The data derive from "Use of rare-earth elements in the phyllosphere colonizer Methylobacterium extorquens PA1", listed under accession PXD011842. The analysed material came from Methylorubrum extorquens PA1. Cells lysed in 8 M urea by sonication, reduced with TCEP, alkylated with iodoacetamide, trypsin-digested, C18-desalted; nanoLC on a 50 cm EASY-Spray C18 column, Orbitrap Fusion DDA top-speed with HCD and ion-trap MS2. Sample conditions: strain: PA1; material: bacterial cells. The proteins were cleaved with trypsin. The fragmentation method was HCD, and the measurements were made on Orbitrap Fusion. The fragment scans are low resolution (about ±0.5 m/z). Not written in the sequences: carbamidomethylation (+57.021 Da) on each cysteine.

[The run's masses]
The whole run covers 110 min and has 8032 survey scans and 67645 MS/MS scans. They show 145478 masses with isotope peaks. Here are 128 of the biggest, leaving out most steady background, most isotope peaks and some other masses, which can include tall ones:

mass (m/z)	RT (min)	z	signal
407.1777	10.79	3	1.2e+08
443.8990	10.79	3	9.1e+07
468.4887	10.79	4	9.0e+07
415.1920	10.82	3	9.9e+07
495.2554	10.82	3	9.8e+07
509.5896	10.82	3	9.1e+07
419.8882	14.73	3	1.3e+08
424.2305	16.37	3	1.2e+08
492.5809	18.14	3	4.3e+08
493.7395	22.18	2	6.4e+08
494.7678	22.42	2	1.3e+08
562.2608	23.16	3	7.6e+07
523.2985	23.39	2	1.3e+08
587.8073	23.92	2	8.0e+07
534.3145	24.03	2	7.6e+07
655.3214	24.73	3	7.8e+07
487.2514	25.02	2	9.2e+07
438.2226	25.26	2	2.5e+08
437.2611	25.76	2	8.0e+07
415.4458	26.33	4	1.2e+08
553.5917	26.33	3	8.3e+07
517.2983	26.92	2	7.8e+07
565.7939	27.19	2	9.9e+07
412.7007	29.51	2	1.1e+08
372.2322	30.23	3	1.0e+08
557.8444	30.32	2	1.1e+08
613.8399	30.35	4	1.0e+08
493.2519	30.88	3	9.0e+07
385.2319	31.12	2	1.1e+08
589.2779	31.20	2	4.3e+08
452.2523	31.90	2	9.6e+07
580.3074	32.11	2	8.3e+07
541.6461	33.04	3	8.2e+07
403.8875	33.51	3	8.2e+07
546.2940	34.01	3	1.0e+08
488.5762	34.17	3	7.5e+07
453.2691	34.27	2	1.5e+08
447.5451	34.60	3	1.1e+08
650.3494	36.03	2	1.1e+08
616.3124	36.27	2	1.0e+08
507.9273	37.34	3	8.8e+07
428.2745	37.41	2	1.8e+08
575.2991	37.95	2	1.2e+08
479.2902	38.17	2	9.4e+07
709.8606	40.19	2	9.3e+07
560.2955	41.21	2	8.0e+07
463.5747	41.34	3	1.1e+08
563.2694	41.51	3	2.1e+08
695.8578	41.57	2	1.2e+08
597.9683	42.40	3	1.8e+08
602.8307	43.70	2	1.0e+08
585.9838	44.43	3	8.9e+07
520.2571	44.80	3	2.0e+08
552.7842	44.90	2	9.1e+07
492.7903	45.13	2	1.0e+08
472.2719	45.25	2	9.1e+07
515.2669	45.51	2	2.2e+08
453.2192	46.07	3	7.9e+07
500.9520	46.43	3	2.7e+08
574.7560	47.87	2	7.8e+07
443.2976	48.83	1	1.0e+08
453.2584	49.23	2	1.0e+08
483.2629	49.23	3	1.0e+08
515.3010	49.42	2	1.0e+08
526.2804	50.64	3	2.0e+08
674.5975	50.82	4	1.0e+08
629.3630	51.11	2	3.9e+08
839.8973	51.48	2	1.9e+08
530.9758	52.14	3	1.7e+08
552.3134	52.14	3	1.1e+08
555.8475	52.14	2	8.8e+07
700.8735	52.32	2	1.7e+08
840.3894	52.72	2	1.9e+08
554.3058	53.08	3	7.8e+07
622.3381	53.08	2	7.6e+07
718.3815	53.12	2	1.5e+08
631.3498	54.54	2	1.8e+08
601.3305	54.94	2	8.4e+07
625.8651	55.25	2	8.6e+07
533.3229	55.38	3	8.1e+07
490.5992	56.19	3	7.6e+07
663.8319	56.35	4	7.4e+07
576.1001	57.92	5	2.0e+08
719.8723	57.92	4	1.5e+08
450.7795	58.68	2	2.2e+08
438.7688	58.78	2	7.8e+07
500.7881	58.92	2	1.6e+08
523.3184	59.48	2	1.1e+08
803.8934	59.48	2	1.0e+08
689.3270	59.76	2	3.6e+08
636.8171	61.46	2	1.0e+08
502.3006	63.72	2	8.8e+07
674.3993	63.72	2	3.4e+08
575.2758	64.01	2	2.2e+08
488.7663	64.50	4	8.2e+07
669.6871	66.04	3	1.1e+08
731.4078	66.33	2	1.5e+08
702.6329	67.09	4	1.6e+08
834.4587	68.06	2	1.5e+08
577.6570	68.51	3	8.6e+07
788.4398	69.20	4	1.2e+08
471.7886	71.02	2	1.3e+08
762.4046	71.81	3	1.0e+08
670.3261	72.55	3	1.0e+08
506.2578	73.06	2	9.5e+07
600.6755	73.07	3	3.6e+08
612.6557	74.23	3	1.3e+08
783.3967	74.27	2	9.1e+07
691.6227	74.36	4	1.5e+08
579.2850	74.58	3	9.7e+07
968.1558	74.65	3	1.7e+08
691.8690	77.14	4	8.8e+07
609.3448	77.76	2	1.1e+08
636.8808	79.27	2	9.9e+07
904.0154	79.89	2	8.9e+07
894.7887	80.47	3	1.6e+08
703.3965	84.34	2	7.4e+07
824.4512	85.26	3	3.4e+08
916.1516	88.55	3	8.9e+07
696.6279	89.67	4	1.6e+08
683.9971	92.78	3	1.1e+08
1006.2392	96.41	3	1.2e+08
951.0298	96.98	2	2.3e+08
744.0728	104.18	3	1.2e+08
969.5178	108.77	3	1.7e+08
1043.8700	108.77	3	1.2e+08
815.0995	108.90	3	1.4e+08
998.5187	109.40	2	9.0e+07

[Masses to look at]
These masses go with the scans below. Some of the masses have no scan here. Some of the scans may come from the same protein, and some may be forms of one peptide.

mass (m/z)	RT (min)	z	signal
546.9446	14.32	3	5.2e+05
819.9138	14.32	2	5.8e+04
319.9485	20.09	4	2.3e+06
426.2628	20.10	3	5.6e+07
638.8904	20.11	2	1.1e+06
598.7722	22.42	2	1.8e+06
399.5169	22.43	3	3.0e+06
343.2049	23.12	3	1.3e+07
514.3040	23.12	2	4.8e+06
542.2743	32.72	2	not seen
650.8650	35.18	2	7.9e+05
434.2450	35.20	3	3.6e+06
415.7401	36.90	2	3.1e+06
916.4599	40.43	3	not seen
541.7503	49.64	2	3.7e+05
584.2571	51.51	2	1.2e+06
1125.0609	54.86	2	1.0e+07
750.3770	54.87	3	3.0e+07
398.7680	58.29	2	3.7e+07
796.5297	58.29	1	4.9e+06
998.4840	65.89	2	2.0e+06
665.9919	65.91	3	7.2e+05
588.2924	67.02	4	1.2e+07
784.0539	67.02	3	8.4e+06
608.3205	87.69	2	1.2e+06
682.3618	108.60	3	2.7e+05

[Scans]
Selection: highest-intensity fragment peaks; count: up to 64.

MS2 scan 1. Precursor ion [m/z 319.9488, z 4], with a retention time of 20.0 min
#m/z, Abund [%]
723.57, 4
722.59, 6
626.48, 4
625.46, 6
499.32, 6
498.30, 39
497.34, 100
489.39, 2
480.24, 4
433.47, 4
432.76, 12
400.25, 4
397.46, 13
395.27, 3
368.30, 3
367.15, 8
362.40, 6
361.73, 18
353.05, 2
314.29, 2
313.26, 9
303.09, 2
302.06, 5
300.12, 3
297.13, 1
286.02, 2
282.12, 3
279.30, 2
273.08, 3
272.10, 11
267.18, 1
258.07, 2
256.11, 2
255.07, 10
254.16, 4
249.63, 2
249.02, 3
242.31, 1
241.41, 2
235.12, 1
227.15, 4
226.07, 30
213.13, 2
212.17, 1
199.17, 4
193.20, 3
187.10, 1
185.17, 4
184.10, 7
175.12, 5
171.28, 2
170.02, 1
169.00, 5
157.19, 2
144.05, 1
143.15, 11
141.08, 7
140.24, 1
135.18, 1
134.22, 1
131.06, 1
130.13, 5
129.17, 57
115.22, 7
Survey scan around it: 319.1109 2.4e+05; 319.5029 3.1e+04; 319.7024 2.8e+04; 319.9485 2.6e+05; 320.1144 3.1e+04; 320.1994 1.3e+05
Call: EGLIAAPKPKPR
Confidence in the match: almost certain, 99%
Source protein: Small ribosomal subunit protein bS21 (rpsU, B7KZU0, Methylorubrum extorquens)
Assignments: 175.12 y1, 272.10 y2, 400.25 y3, 497.34 y4, 625.46 y5, 313.26 y5^2, 722.59 y6, 361.73 y6^2, 397.46 y7^2, 432.76 y8^2, 300.12 b3, 254.16 y2-H2O, 255.07 y2-NH3, 282.12 b3-H2O, 395.27 b4-H2O, 498.30 y4 13C

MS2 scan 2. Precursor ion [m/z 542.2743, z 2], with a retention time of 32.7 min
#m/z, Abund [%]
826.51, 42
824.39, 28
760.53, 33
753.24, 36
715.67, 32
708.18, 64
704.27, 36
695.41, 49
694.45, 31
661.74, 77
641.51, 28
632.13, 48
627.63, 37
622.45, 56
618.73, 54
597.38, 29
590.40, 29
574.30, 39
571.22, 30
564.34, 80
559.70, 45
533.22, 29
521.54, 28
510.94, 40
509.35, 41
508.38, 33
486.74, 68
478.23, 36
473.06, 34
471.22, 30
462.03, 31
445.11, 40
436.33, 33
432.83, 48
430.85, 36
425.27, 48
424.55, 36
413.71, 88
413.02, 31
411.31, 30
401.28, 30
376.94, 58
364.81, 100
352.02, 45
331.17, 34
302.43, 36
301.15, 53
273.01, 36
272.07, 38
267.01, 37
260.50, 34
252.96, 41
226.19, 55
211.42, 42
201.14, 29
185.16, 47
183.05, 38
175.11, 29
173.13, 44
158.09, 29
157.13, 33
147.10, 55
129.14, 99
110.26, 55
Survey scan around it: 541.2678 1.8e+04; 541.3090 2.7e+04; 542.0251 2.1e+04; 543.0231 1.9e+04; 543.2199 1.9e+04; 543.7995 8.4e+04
Call: no reliable match

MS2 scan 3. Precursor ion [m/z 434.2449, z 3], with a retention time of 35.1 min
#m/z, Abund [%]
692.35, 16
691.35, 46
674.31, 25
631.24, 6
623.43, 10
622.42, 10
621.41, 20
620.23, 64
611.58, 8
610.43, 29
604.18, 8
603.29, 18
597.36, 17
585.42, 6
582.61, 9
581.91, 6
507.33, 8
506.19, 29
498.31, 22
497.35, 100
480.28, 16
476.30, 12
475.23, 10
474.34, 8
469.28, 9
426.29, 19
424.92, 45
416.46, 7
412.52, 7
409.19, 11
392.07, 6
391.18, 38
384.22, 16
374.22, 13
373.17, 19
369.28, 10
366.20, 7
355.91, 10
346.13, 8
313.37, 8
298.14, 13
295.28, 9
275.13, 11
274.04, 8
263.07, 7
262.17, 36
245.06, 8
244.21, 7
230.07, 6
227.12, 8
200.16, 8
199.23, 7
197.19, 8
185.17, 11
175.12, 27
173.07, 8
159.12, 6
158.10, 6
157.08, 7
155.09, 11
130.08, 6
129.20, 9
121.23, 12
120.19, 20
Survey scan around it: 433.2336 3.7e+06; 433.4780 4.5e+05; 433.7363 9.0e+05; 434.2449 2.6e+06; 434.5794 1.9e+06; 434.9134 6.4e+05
Call: KALLAIANDESR
Confidence in the match: almost certain, 99%
Source protein: Small ribosomal subunit protein uS14 (rpsN, A9W4S7, Methylorubrum extorquens)
Assignments: 175.12 y1, 262.17 y2, 391.18 y3, 506.19 y4, 620.23 y5, 691.35 y6, 346.13 y6^2, 200.16 b2, 426.29 b4, 497.35 b5, 610.43 b6, 244.21 y2-H2O, 373.17 y3-H2O, 674.31 y6-NH3, 480.28 b5-NH3, 392.07 y3 13C, 498.31 b5 13C, 507.33 y4 13C, 611.58 b6 13C, 621.41 y5 13C, 692.35 y6 13C

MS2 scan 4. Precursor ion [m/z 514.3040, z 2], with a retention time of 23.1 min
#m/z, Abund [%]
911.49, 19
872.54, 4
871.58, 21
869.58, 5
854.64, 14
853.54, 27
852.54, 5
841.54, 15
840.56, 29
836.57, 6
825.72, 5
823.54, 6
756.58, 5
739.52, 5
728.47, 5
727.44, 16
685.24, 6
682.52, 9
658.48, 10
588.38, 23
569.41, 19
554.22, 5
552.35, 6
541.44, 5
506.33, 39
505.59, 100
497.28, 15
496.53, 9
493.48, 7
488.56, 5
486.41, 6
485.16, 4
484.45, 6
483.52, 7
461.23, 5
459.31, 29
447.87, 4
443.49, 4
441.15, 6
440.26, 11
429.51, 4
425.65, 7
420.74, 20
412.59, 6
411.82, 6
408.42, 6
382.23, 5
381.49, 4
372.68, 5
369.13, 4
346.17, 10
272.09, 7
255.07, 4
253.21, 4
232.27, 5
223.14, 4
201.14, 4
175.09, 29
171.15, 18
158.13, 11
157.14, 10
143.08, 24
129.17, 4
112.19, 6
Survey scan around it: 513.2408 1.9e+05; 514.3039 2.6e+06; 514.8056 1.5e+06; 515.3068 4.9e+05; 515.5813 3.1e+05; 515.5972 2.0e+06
Call: VALRELGNR
Confidence in the match: almost certain, 99%
Source protein: Small ribosomal subunit protein uS14 (rpsN, A9W4S7, Methylorubrum extorquens)
Assignments: 175.09 y1, 346.17 y3, 459.31 y4, 588.38 y5, 171.15 b2, 440.26 b4, 569.41 b5, 682.52 b6, 739.52 b7, 853.54 b8, 157.14 y1-H2O, 158.13 y1-NH3, 272.09 y2-NH3, 727.44 y6-NH3, 840.56 y7-NH3, 911.49 y8-NH3, 552.35 b5-NH3, 836.57 b8-NH3, 143.08 a2, 505.59 p-H2O^2, 728.47 y6-NH3 13C, 841.54 y7-NH3 13C, 854.64 b8 13C

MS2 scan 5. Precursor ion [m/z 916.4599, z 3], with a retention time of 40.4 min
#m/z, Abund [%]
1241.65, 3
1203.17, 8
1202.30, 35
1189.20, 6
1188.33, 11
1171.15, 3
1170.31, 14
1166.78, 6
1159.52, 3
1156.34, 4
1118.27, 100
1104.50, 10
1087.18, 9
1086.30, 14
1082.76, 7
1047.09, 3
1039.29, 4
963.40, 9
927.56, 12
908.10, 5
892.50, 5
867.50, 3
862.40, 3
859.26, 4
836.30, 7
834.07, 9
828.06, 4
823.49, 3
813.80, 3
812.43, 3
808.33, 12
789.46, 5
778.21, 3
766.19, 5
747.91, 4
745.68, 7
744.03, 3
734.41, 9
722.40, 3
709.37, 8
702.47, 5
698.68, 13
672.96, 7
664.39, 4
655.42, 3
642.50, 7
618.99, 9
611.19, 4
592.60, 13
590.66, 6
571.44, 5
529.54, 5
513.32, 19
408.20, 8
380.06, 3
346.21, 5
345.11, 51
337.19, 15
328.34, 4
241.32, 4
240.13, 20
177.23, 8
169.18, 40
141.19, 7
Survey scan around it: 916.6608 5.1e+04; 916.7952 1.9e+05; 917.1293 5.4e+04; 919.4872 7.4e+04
Call: TGAPRRPGM(ox)PSFSQQPAAAPAAAPAPAAS
Confidence in the match: highly likely, 90%
Source protein: Small ribosomal subunit protein bS21 (rpsU, B7KZU0, Methylorubrum extorquens)
Assignments: 177.23 y2, 345.11 y4, 513.32 y6, 655.42 y8, 823.49 y10, 744.03 b14^2, 808.33 b15^2, 927.56 b18^2, 618.99 b18^3, 963.40 b19^2, 1047.09 b21^2, 698.68 b21^3, 1082.76 b22^2, 1118.27 b23^2, 1166.78 b24^2, 1202.30 b25^2, 141.19 b2-H2O

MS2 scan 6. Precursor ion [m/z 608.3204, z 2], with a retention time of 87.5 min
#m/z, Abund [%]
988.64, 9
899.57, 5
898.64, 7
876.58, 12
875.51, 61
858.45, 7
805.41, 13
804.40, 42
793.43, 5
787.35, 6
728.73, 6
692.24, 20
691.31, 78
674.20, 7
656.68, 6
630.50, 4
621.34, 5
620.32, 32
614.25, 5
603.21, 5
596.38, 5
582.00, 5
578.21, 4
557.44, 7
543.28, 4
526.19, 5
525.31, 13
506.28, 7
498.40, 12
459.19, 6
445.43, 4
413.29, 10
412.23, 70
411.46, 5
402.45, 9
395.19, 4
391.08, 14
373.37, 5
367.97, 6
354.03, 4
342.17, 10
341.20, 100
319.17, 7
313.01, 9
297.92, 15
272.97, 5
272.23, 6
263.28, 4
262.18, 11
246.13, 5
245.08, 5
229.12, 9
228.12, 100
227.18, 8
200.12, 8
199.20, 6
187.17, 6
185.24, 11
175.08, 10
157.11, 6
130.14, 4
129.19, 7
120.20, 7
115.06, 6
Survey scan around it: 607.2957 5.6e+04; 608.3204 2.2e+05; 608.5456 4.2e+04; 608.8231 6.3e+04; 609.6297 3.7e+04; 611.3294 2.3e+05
Against scan 3, this peptide measures about 85.09 Da lighter. Recurring here: that scan's y1, y2, y3, y4, y5 and y6. Shifted by that mass: scan 3's b2 to 115.06 (b1 here), b4 to 341.20 (b3 here), b5 to 412.23 (b4 here), b6 to 525.31 (b5 here).
Call: (carb)-ALLAIANDESR
Confidence in the match: highly likely, 90%
Source protein: Small ribosomal subunit protein uS14 (rpsN, A9W4S7, Methylorubrum extorquens)
Assignments: 175.08 y1, 262.18 y2, 391.08 y3, 506.28 y4, 620.32 y5, 691.31 y6, 804.40 y7, 875.51 y8, 988.64 y9, 115.06 b1, 228.12 b2, 341.20 b3, 412.23 b4, 525.31 b5, 596.38 b6, 157.11 y1-H2O, 245.08 y2-NH3, 603.21 y5-NH3, 674.20 y6-NH3, 787.35 y7-NH3, 858.45 y8-NH3, 200.12 a2, 413.29 b4 13C, 526.19 b5 13C, 621.34 y5 13C, 692.24 y6 13C, 805.41 y7 13C, 876.58 y8 13C

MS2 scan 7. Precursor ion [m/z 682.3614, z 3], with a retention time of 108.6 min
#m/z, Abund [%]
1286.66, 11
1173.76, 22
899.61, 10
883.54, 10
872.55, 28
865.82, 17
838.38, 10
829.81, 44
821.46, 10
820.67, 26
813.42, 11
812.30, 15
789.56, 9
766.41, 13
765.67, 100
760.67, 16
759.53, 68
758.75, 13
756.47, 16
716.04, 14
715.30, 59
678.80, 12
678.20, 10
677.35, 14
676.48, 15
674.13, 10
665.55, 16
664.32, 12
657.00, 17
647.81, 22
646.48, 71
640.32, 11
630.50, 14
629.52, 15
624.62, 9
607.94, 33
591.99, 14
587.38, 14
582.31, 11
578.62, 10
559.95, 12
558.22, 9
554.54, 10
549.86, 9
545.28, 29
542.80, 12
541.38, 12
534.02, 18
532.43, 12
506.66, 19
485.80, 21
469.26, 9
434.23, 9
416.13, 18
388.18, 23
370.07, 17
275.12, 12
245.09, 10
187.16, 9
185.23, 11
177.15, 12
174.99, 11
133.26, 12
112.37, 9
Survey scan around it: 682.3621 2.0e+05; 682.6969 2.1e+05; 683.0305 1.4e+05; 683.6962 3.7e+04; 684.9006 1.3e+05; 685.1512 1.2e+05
Call: (fo)-MDLQTTIRDAILTELQR
Confidence in the match: more likely than not, 75%
Source protein: Acyl carrier protein (Mchl_1527, B7KS31, Methylorubrum extorquens), if the peptide is right
Assignments: 174.99 y1, 545.28 y4, 646.48 y5, 759.53 y6, 872.55 y7, 607.94 y10^2, 664.32 y11^2, 715.30 y12^2, 765.67 y13^2, 829.81 y14^2, 275.12 b2, 388.18 b3, 1173.76 b10, 587.38 b10^2, 1286.66 b11, 370.07 b3-H2O, 542.80 b9-H2O^2, 676.48 p-H2O^3, 760.67 y6 13C

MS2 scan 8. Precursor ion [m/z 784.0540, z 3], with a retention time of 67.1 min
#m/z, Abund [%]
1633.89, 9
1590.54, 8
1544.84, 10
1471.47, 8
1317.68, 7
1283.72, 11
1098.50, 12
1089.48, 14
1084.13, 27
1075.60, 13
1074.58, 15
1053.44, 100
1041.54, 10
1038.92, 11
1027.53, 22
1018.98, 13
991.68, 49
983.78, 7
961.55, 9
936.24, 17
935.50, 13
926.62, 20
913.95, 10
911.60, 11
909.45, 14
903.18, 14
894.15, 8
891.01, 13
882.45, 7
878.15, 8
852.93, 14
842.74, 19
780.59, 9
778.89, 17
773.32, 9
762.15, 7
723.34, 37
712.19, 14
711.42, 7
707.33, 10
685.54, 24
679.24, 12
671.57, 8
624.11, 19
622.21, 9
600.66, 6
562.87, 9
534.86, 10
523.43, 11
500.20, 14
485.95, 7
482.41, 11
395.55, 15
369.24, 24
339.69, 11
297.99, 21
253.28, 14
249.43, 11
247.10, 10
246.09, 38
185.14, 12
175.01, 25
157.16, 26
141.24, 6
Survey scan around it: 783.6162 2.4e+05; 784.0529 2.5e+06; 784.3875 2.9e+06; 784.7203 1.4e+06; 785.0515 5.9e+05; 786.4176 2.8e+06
Call: ALLAIANDESREMEERFEAR
Confidence in the match: almost certain, 99%
Source protein: Small ribosomal subunit protein uS14 (rpsN, A9W4S7, Methylorubrum extorquens)
Assignments: 175.01 y1, 246.09 y2, 339.69 y5^2, 936.24 y7, 842.74 y13^2, 991.68 y16^2, 297.99 b3, 369.24 b4, 482.41 b5, 500.20 b10^2, 1283.72 b12, 1053.44 b18^2, 711.42 y11-H2O^2, 1074.58 y18-H2O^2, 157.16 a2 or y1-H2O, 185.14 b2 or b4^2

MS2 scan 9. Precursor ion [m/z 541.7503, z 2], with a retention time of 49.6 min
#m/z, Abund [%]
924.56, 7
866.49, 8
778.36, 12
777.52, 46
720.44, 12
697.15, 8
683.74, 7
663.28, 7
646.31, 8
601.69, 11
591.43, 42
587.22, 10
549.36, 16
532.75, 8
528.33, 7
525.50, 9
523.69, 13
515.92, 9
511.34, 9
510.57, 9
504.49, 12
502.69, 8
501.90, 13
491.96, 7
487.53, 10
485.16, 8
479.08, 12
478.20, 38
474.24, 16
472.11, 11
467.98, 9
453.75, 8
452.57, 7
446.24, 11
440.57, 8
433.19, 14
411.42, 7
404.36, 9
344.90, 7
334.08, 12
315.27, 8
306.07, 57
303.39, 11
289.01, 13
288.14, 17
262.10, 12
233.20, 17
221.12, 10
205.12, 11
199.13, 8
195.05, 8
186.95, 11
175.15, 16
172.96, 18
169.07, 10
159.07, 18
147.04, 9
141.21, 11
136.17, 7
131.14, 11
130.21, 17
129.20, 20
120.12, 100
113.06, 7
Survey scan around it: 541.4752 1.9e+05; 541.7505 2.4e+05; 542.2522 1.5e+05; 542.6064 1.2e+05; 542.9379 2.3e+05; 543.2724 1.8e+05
Call: GTFGEIGDMR
Confidence in the match: almost certain, 99%
Source protein: Cell division protein ZapA (KEC54_13280, A0A1P8QUE3, Methylorubrum extorquens)
Assignments: 175.15 y1, 478.20 y4, 591.43 y5, 720.44 y6, 777.52 y7, 924.56 y8, 159.07 b2, 141.21 b2-H2O, 474.24 b5-H2O, 587.22 b6-H2O, 288.14 b3-H2O or y2-H2O, 306.07 b3 or y2, 532.75 p-H2O^2, 120.12 imm(F), 479.08 y4 13C, 778.36 y7 13C

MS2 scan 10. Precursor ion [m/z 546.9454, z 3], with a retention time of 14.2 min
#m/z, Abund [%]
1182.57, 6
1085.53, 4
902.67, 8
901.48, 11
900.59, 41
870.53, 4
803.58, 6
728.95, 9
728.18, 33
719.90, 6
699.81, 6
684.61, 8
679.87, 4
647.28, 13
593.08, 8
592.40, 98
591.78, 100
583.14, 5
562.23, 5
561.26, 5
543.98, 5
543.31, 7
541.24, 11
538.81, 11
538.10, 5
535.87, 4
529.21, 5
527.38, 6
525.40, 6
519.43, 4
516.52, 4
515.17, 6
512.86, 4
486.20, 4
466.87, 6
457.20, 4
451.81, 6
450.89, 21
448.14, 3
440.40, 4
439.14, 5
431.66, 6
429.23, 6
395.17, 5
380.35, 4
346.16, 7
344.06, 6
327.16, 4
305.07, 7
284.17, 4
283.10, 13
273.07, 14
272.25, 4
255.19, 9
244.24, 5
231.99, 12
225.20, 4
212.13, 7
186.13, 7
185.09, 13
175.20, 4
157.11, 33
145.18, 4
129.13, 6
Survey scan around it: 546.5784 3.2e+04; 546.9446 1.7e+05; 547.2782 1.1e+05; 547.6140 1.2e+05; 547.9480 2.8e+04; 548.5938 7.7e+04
Call: ALSGQPGGAPGGKGEAER
Confidence in the match: almost certain, 99%
Source protein: Cell division protein ZapA (KEC54_13280, A0A1P8QUE3, Methylorubrum extorquens)
Assignments: 175.20 y1, 561.26 y5, 803.58 y8, 900.59 y9, 450.89 y9^2, 1085.53 y12, 1182.57 y13, 591.78 y13^2, 684.61 y15^2, 728.18 y16^2, 185.09 b2, 272.25 b3, 457.20 b5, 255.19 b3-NH3, 244.24 a3, 157.11 a2 or y1-H2O, 647.28 y14-NH3^2 or y14-H2O^2, 541.24 p-H2O^3, 901.48 y9 13C

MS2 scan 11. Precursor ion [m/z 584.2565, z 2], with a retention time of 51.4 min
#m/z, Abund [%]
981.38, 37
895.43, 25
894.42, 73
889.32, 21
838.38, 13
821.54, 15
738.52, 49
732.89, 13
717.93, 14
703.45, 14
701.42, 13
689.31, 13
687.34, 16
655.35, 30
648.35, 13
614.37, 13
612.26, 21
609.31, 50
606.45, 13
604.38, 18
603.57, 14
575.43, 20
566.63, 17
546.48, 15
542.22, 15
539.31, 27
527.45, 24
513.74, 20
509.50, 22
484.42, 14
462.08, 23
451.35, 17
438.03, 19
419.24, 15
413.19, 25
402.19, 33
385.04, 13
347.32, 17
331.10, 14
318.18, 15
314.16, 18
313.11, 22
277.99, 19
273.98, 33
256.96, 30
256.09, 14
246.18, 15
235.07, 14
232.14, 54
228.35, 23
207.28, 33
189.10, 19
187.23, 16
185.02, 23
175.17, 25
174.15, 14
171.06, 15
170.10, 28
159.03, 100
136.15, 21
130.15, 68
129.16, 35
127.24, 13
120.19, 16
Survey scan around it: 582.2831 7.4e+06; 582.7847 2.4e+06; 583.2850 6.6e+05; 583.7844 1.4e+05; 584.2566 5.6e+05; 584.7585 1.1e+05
Call: WSGVEFDDGR
Confidence in the match: almost certain, 99%
Source protein: DUF4440 domain-containing protein (TK0001_0502, A0A2N9AIA5, Methylorubrum extorquens)
Assignments: 175.17 y1, 232.14 y2, 347.32 y3, 462.08 y4, 609.31 y5, 419.24 y7^2, 894.42 y8, 981.38 y9, 331.10 b3, 256.09 b2-H2O, 313.11 b3-H2O, 246.18 a2, 402.19 a4, 575.43 p-H2O^2, 120.19 imm(F), 895.43 y8 13C

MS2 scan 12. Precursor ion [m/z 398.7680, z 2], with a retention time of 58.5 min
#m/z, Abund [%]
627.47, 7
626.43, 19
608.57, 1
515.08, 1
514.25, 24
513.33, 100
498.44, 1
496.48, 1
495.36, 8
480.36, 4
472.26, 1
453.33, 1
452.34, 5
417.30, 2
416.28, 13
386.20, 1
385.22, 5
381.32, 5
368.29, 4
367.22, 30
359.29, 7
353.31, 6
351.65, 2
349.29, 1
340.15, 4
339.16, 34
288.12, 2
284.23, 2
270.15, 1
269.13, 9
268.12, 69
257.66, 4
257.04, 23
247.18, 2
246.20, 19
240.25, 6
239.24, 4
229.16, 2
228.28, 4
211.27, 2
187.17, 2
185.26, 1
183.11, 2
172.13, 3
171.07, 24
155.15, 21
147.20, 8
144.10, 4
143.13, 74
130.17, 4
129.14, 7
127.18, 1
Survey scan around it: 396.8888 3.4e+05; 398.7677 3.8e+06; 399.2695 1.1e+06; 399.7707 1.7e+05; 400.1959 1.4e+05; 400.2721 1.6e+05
Call: GLIPGLVK
Confidence in the match: almost certain, 99%
Source protein: Small ribosomal subunit protein uS14 (rpsN, A9W4S7, Methylorubrum extorquens)
Assignments: 147.20 y1, 246.20 y2, 359.29 y3, 416.28 y4, 513.33 y5, 257.04 y5^2, 626.43 y6, 171.07 b2, 284.23 b3, 381.32 b4, 129.14 y1-H2O, 228.28 y2-H2O, 495.36 y5-H2O, 143.13 a2, 353.31 a4, 417.30 y4 13C, 496.48 y5-H2O 13C, 514.25 y5 13C, 627.47 y6 13C

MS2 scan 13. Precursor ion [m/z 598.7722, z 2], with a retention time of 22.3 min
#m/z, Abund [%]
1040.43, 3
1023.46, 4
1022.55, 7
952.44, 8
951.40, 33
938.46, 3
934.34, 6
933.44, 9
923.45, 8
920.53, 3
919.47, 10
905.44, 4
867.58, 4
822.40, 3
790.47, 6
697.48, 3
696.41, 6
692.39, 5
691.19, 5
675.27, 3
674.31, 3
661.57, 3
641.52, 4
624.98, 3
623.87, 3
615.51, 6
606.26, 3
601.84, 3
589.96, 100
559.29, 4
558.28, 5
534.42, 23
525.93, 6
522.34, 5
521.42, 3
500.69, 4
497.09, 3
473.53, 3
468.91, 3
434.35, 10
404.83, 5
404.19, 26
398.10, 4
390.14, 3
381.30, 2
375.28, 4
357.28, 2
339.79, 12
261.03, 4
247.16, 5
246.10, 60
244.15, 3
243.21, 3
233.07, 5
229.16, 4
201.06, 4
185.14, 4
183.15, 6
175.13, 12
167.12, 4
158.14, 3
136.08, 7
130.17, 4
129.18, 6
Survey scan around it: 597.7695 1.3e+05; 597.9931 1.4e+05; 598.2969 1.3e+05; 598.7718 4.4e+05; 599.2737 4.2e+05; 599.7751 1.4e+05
Relative to scan 8, this peptide measures about 1153.61 Da lighter. Shared peaks include scan 8's y1, y2 and y5^2.
Call: EMEERFEAR
Confidence in the match: almost certain, 99%
Source protein: Small ribosomal subunit protein uS14 (rpsN, A9W4S7, Methylorubrum extorquens)
Assignments: 175.13 y1, 246.10 y2, 375.28 y3, 522.34 y4, 339.79 y5^2, 404.19 y6^2, 534.42 y8^2, 261.03 b2, 390.14 b3, 675.27 b5, 822.40 b6, 951.40 b7, 1022.55 b8, 158.14 y1-NH3, 229.16 y2-NH3, 357.28 y3-H2O, 790.47 y6-NH3, 919.47 y7-NH3, 243.21 b2-H2O, 933.44 b7-H2O, 233.07 a2, 923.45 a7, 589.96 p-H2O^2, 920.53 y7-NH3 13C, 952.44 b7 13C, 1023.46 b8 13C

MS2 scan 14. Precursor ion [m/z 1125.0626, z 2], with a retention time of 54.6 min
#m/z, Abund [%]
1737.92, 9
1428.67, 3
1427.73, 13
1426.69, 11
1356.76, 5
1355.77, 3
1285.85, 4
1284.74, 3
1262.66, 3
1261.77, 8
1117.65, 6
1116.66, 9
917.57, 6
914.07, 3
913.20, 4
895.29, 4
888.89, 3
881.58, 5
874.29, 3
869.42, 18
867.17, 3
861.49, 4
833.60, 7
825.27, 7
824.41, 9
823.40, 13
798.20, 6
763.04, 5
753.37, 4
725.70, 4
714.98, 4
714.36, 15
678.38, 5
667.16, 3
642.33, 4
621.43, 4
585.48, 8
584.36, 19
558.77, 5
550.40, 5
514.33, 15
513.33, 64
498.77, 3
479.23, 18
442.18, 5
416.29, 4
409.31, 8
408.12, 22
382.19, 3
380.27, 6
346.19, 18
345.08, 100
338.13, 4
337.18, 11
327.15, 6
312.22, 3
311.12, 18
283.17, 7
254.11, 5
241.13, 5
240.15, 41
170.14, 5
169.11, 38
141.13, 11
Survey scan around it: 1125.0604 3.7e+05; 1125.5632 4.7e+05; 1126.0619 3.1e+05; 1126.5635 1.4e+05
Relative to scan 5, the neutral mass is about 498.25 Da lighter. Shared peaks include scan 5's y4, y6 and y10. Shifted by that mass, divided by the ion's charge: that scan's b23^2 to 869.42 (b18^2 here).
Call: RPGMPSFSQQPAAAPAAAPAPAAS
Confidence in the match: almost certain, 99%
Source protein: Small ribosomal subunit protein bS21 (rpsU, B7KZU0, Methylorubrum extorquens)
Assignments: 345.08 y4, 416.29 y5, 513.33 y6, 584.36 y7, 823.40 y10, 1261.77 y15, 254.11 b2, 311.12 b3, 442.18 b4, 1284.74 b12, 1355.77 b13, 1426.69 b14, 869.42 b18^2, 327.15 y4-H2O, 283.17 a3, 514.33 y6 13C, 585.48 y7 13C, 824.41 y10 13C, 1262.66 y15 13C

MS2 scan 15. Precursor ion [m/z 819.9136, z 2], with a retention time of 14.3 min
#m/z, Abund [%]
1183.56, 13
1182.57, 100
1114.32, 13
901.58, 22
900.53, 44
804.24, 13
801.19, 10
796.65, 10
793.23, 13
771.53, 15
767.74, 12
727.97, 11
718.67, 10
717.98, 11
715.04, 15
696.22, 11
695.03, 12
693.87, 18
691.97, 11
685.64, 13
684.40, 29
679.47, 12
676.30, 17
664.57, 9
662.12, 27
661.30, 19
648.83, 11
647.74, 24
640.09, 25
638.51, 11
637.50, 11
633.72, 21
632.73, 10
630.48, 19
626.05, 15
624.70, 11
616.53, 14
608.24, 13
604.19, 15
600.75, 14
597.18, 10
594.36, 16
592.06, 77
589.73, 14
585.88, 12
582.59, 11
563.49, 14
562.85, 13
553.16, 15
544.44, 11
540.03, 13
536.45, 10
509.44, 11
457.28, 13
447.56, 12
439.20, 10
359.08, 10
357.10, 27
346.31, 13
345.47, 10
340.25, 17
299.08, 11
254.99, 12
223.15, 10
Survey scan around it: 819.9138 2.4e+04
Same neutral mass as scan 10, at another charge and at about the same time. Recurring here: scan 10's b5, y9, y13, y13^2, y15^2 and y16^2.
Call: ALSGQPGGAPGGKGEAER
Confidence in the match: highly likely, 90%
Source protein: Cell division protein ZapA (KEC54_13280, A0A1P8QUE3, Methylorubrum extorquens)
Assignments: 900.53 y9, 1182.57 y13, 592.06 y13^2, 684.40 y15^2, 727.97 y16^2, 457.28 b5, 439.20 b5-H2O, 594.36 b7-NH3, 901.58 y9 13C, 1183.56 y13 13C

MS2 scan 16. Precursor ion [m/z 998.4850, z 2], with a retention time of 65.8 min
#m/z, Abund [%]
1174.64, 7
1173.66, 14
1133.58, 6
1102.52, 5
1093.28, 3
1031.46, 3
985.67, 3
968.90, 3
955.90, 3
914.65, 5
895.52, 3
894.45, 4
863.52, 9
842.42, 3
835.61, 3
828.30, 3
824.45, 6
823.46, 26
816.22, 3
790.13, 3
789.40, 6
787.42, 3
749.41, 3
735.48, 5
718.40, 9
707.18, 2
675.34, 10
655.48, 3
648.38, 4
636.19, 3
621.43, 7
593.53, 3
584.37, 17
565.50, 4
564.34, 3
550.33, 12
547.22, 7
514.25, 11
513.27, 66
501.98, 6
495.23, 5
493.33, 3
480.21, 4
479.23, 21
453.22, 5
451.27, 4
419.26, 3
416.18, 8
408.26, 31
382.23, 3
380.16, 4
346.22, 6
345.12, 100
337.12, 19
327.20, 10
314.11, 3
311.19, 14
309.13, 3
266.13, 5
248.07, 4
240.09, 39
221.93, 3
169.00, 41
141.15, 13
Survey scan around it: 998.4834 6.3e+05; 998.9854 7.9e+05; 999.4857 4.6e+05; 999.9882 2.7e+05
Relative to scan 14, this peptide measures about 253.16 Da lighter. The peaks in common include that scan's y4, y5, y6, y7 and y10. Moved by the same mass: scan 14's b12 to 1031.46 (b10 here), b13 to 1102.52 (b11 here), b14 to 1173.66 (b12 here).
Call: GMPSFSQQPAAAPAAAPAPAAS
Confidence in the match: almost certain, 99%
Source protein: Small ribosomal subunit protein bS21 (rpsU, B7KZU0, Methylorubrum extorquens)
Assignments: 248.07 y3, 345.12 y4, 416.18 y5, 513.27 y6, 584.37 y7, 655.48 y8, 823.46 y10, 894.45 y11, 1133.58 y14, 735.48 b7, 863.52 b8, 1031.46 b10, 1102.52 b11, 1173.66 b12, 327.20 y4-H2O, 495.23 y6-H2O, 718.40 b7-NH3, 514.25 y6 13C, 824.45 y10 13C, 895.52 y11 13C, 1174.64 b12 13C

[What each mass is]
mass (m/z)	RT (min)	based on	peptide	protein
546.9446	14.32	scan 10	ALSGQPGGAPGGKGEAER	Cell division protein ZapA (A0A1P8QUE3)
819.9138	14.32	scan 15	ALSGQPGGAPGGKGEAER	Cell division protein ZapA (A0A1P8QUE3)
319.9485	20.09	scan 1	EGLIAAPKPKPR	rpsU
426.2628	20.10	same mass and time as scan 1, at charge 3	EGLIAAPKPKPR	rpsU
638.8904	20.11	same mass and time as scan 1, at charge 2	EGLIAAPKPKPR	rpsU
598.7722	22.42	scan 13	EMEERFEAR	rpsN
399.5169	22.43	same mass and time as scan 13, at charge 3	EMEERFEAR	rpsN
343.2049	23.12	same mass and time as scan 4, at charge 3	VALRELGNR	rpsN
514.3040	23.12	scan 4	VALRELGNR	rpsN
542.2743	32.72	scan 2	unknown	-
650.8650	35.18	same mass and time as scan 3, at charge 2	KALLAIANDESR	rpsN
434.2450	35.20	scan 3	KALLAIANDESR	rpsN
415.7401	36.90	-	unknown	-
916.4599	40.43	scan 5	TGAPRRPGM(ox)PSFSQQPAAAPAAAPAPAAS	rpsU
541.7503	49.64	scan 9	GTFGEIGDMR	Cell division protein ZapA (A0A1P8QUE3)
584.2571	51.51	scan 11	WSGVEFDDGR	DUF4440 domain-containing protein (A0A2N9AIA5)
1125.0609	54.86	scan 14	RPGMPSFSQQPAAAPAAAPAPAAS	rpsU
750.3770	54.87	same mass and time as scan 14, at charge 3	RPGMPSFSQQPAAAPAAAPAPAAS	rpsU
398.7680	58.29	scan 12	GLIPGLVK	rpsN
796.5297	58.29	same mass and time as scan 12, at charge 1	GLIPGLVK	rpsN
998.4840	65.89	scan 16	GMPSFSQQPAAAPAAAPAPAAS	rpsU
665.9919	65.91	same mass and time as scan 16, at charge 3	GMPSFSQQPAAAPAAAPAPAAS	rpsU
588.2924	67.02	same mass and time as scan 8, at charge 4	ALLAIANDESREMEERFEAR	rpsN
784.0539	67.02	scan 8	ALLAIANDESREMEERFEAR	rpsN
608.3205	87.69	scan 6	(carb)-ALLAIANDESR	rpsN
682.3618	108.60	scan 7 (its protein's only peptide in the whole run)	(fo)-MDLQTTIRDAILTELQR (uncertain)	Acyl carrier protein (B7KS31), if the peptide is right (rests on one peptide)

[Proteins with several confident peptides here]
- Scans 1, 5, 14 and 16: 4 peptides of Small ribosomal subunit protein bS21 (rpsU, B7KZU0, Methylorubrum extorquens). These scans cover residues 65-105 of its 105 residues.
- Scans 3, 4, 6, 8, 12 and 13: 6 peptides of Small ribosomal subunit protein uS14 (rpsN, A9W4S7, Methylorubrum extorquens). These scans cover residues 25-45 and 82-98 of its 101 residues.
- Scans 9, 10 and 15: 2 peptides of Cell division protein ZapA (KEC54_13280, A0A1P8QUE3, Methylorubrum extorquens). These scans cover residues 41-50 and 104-121 of its 123 residues.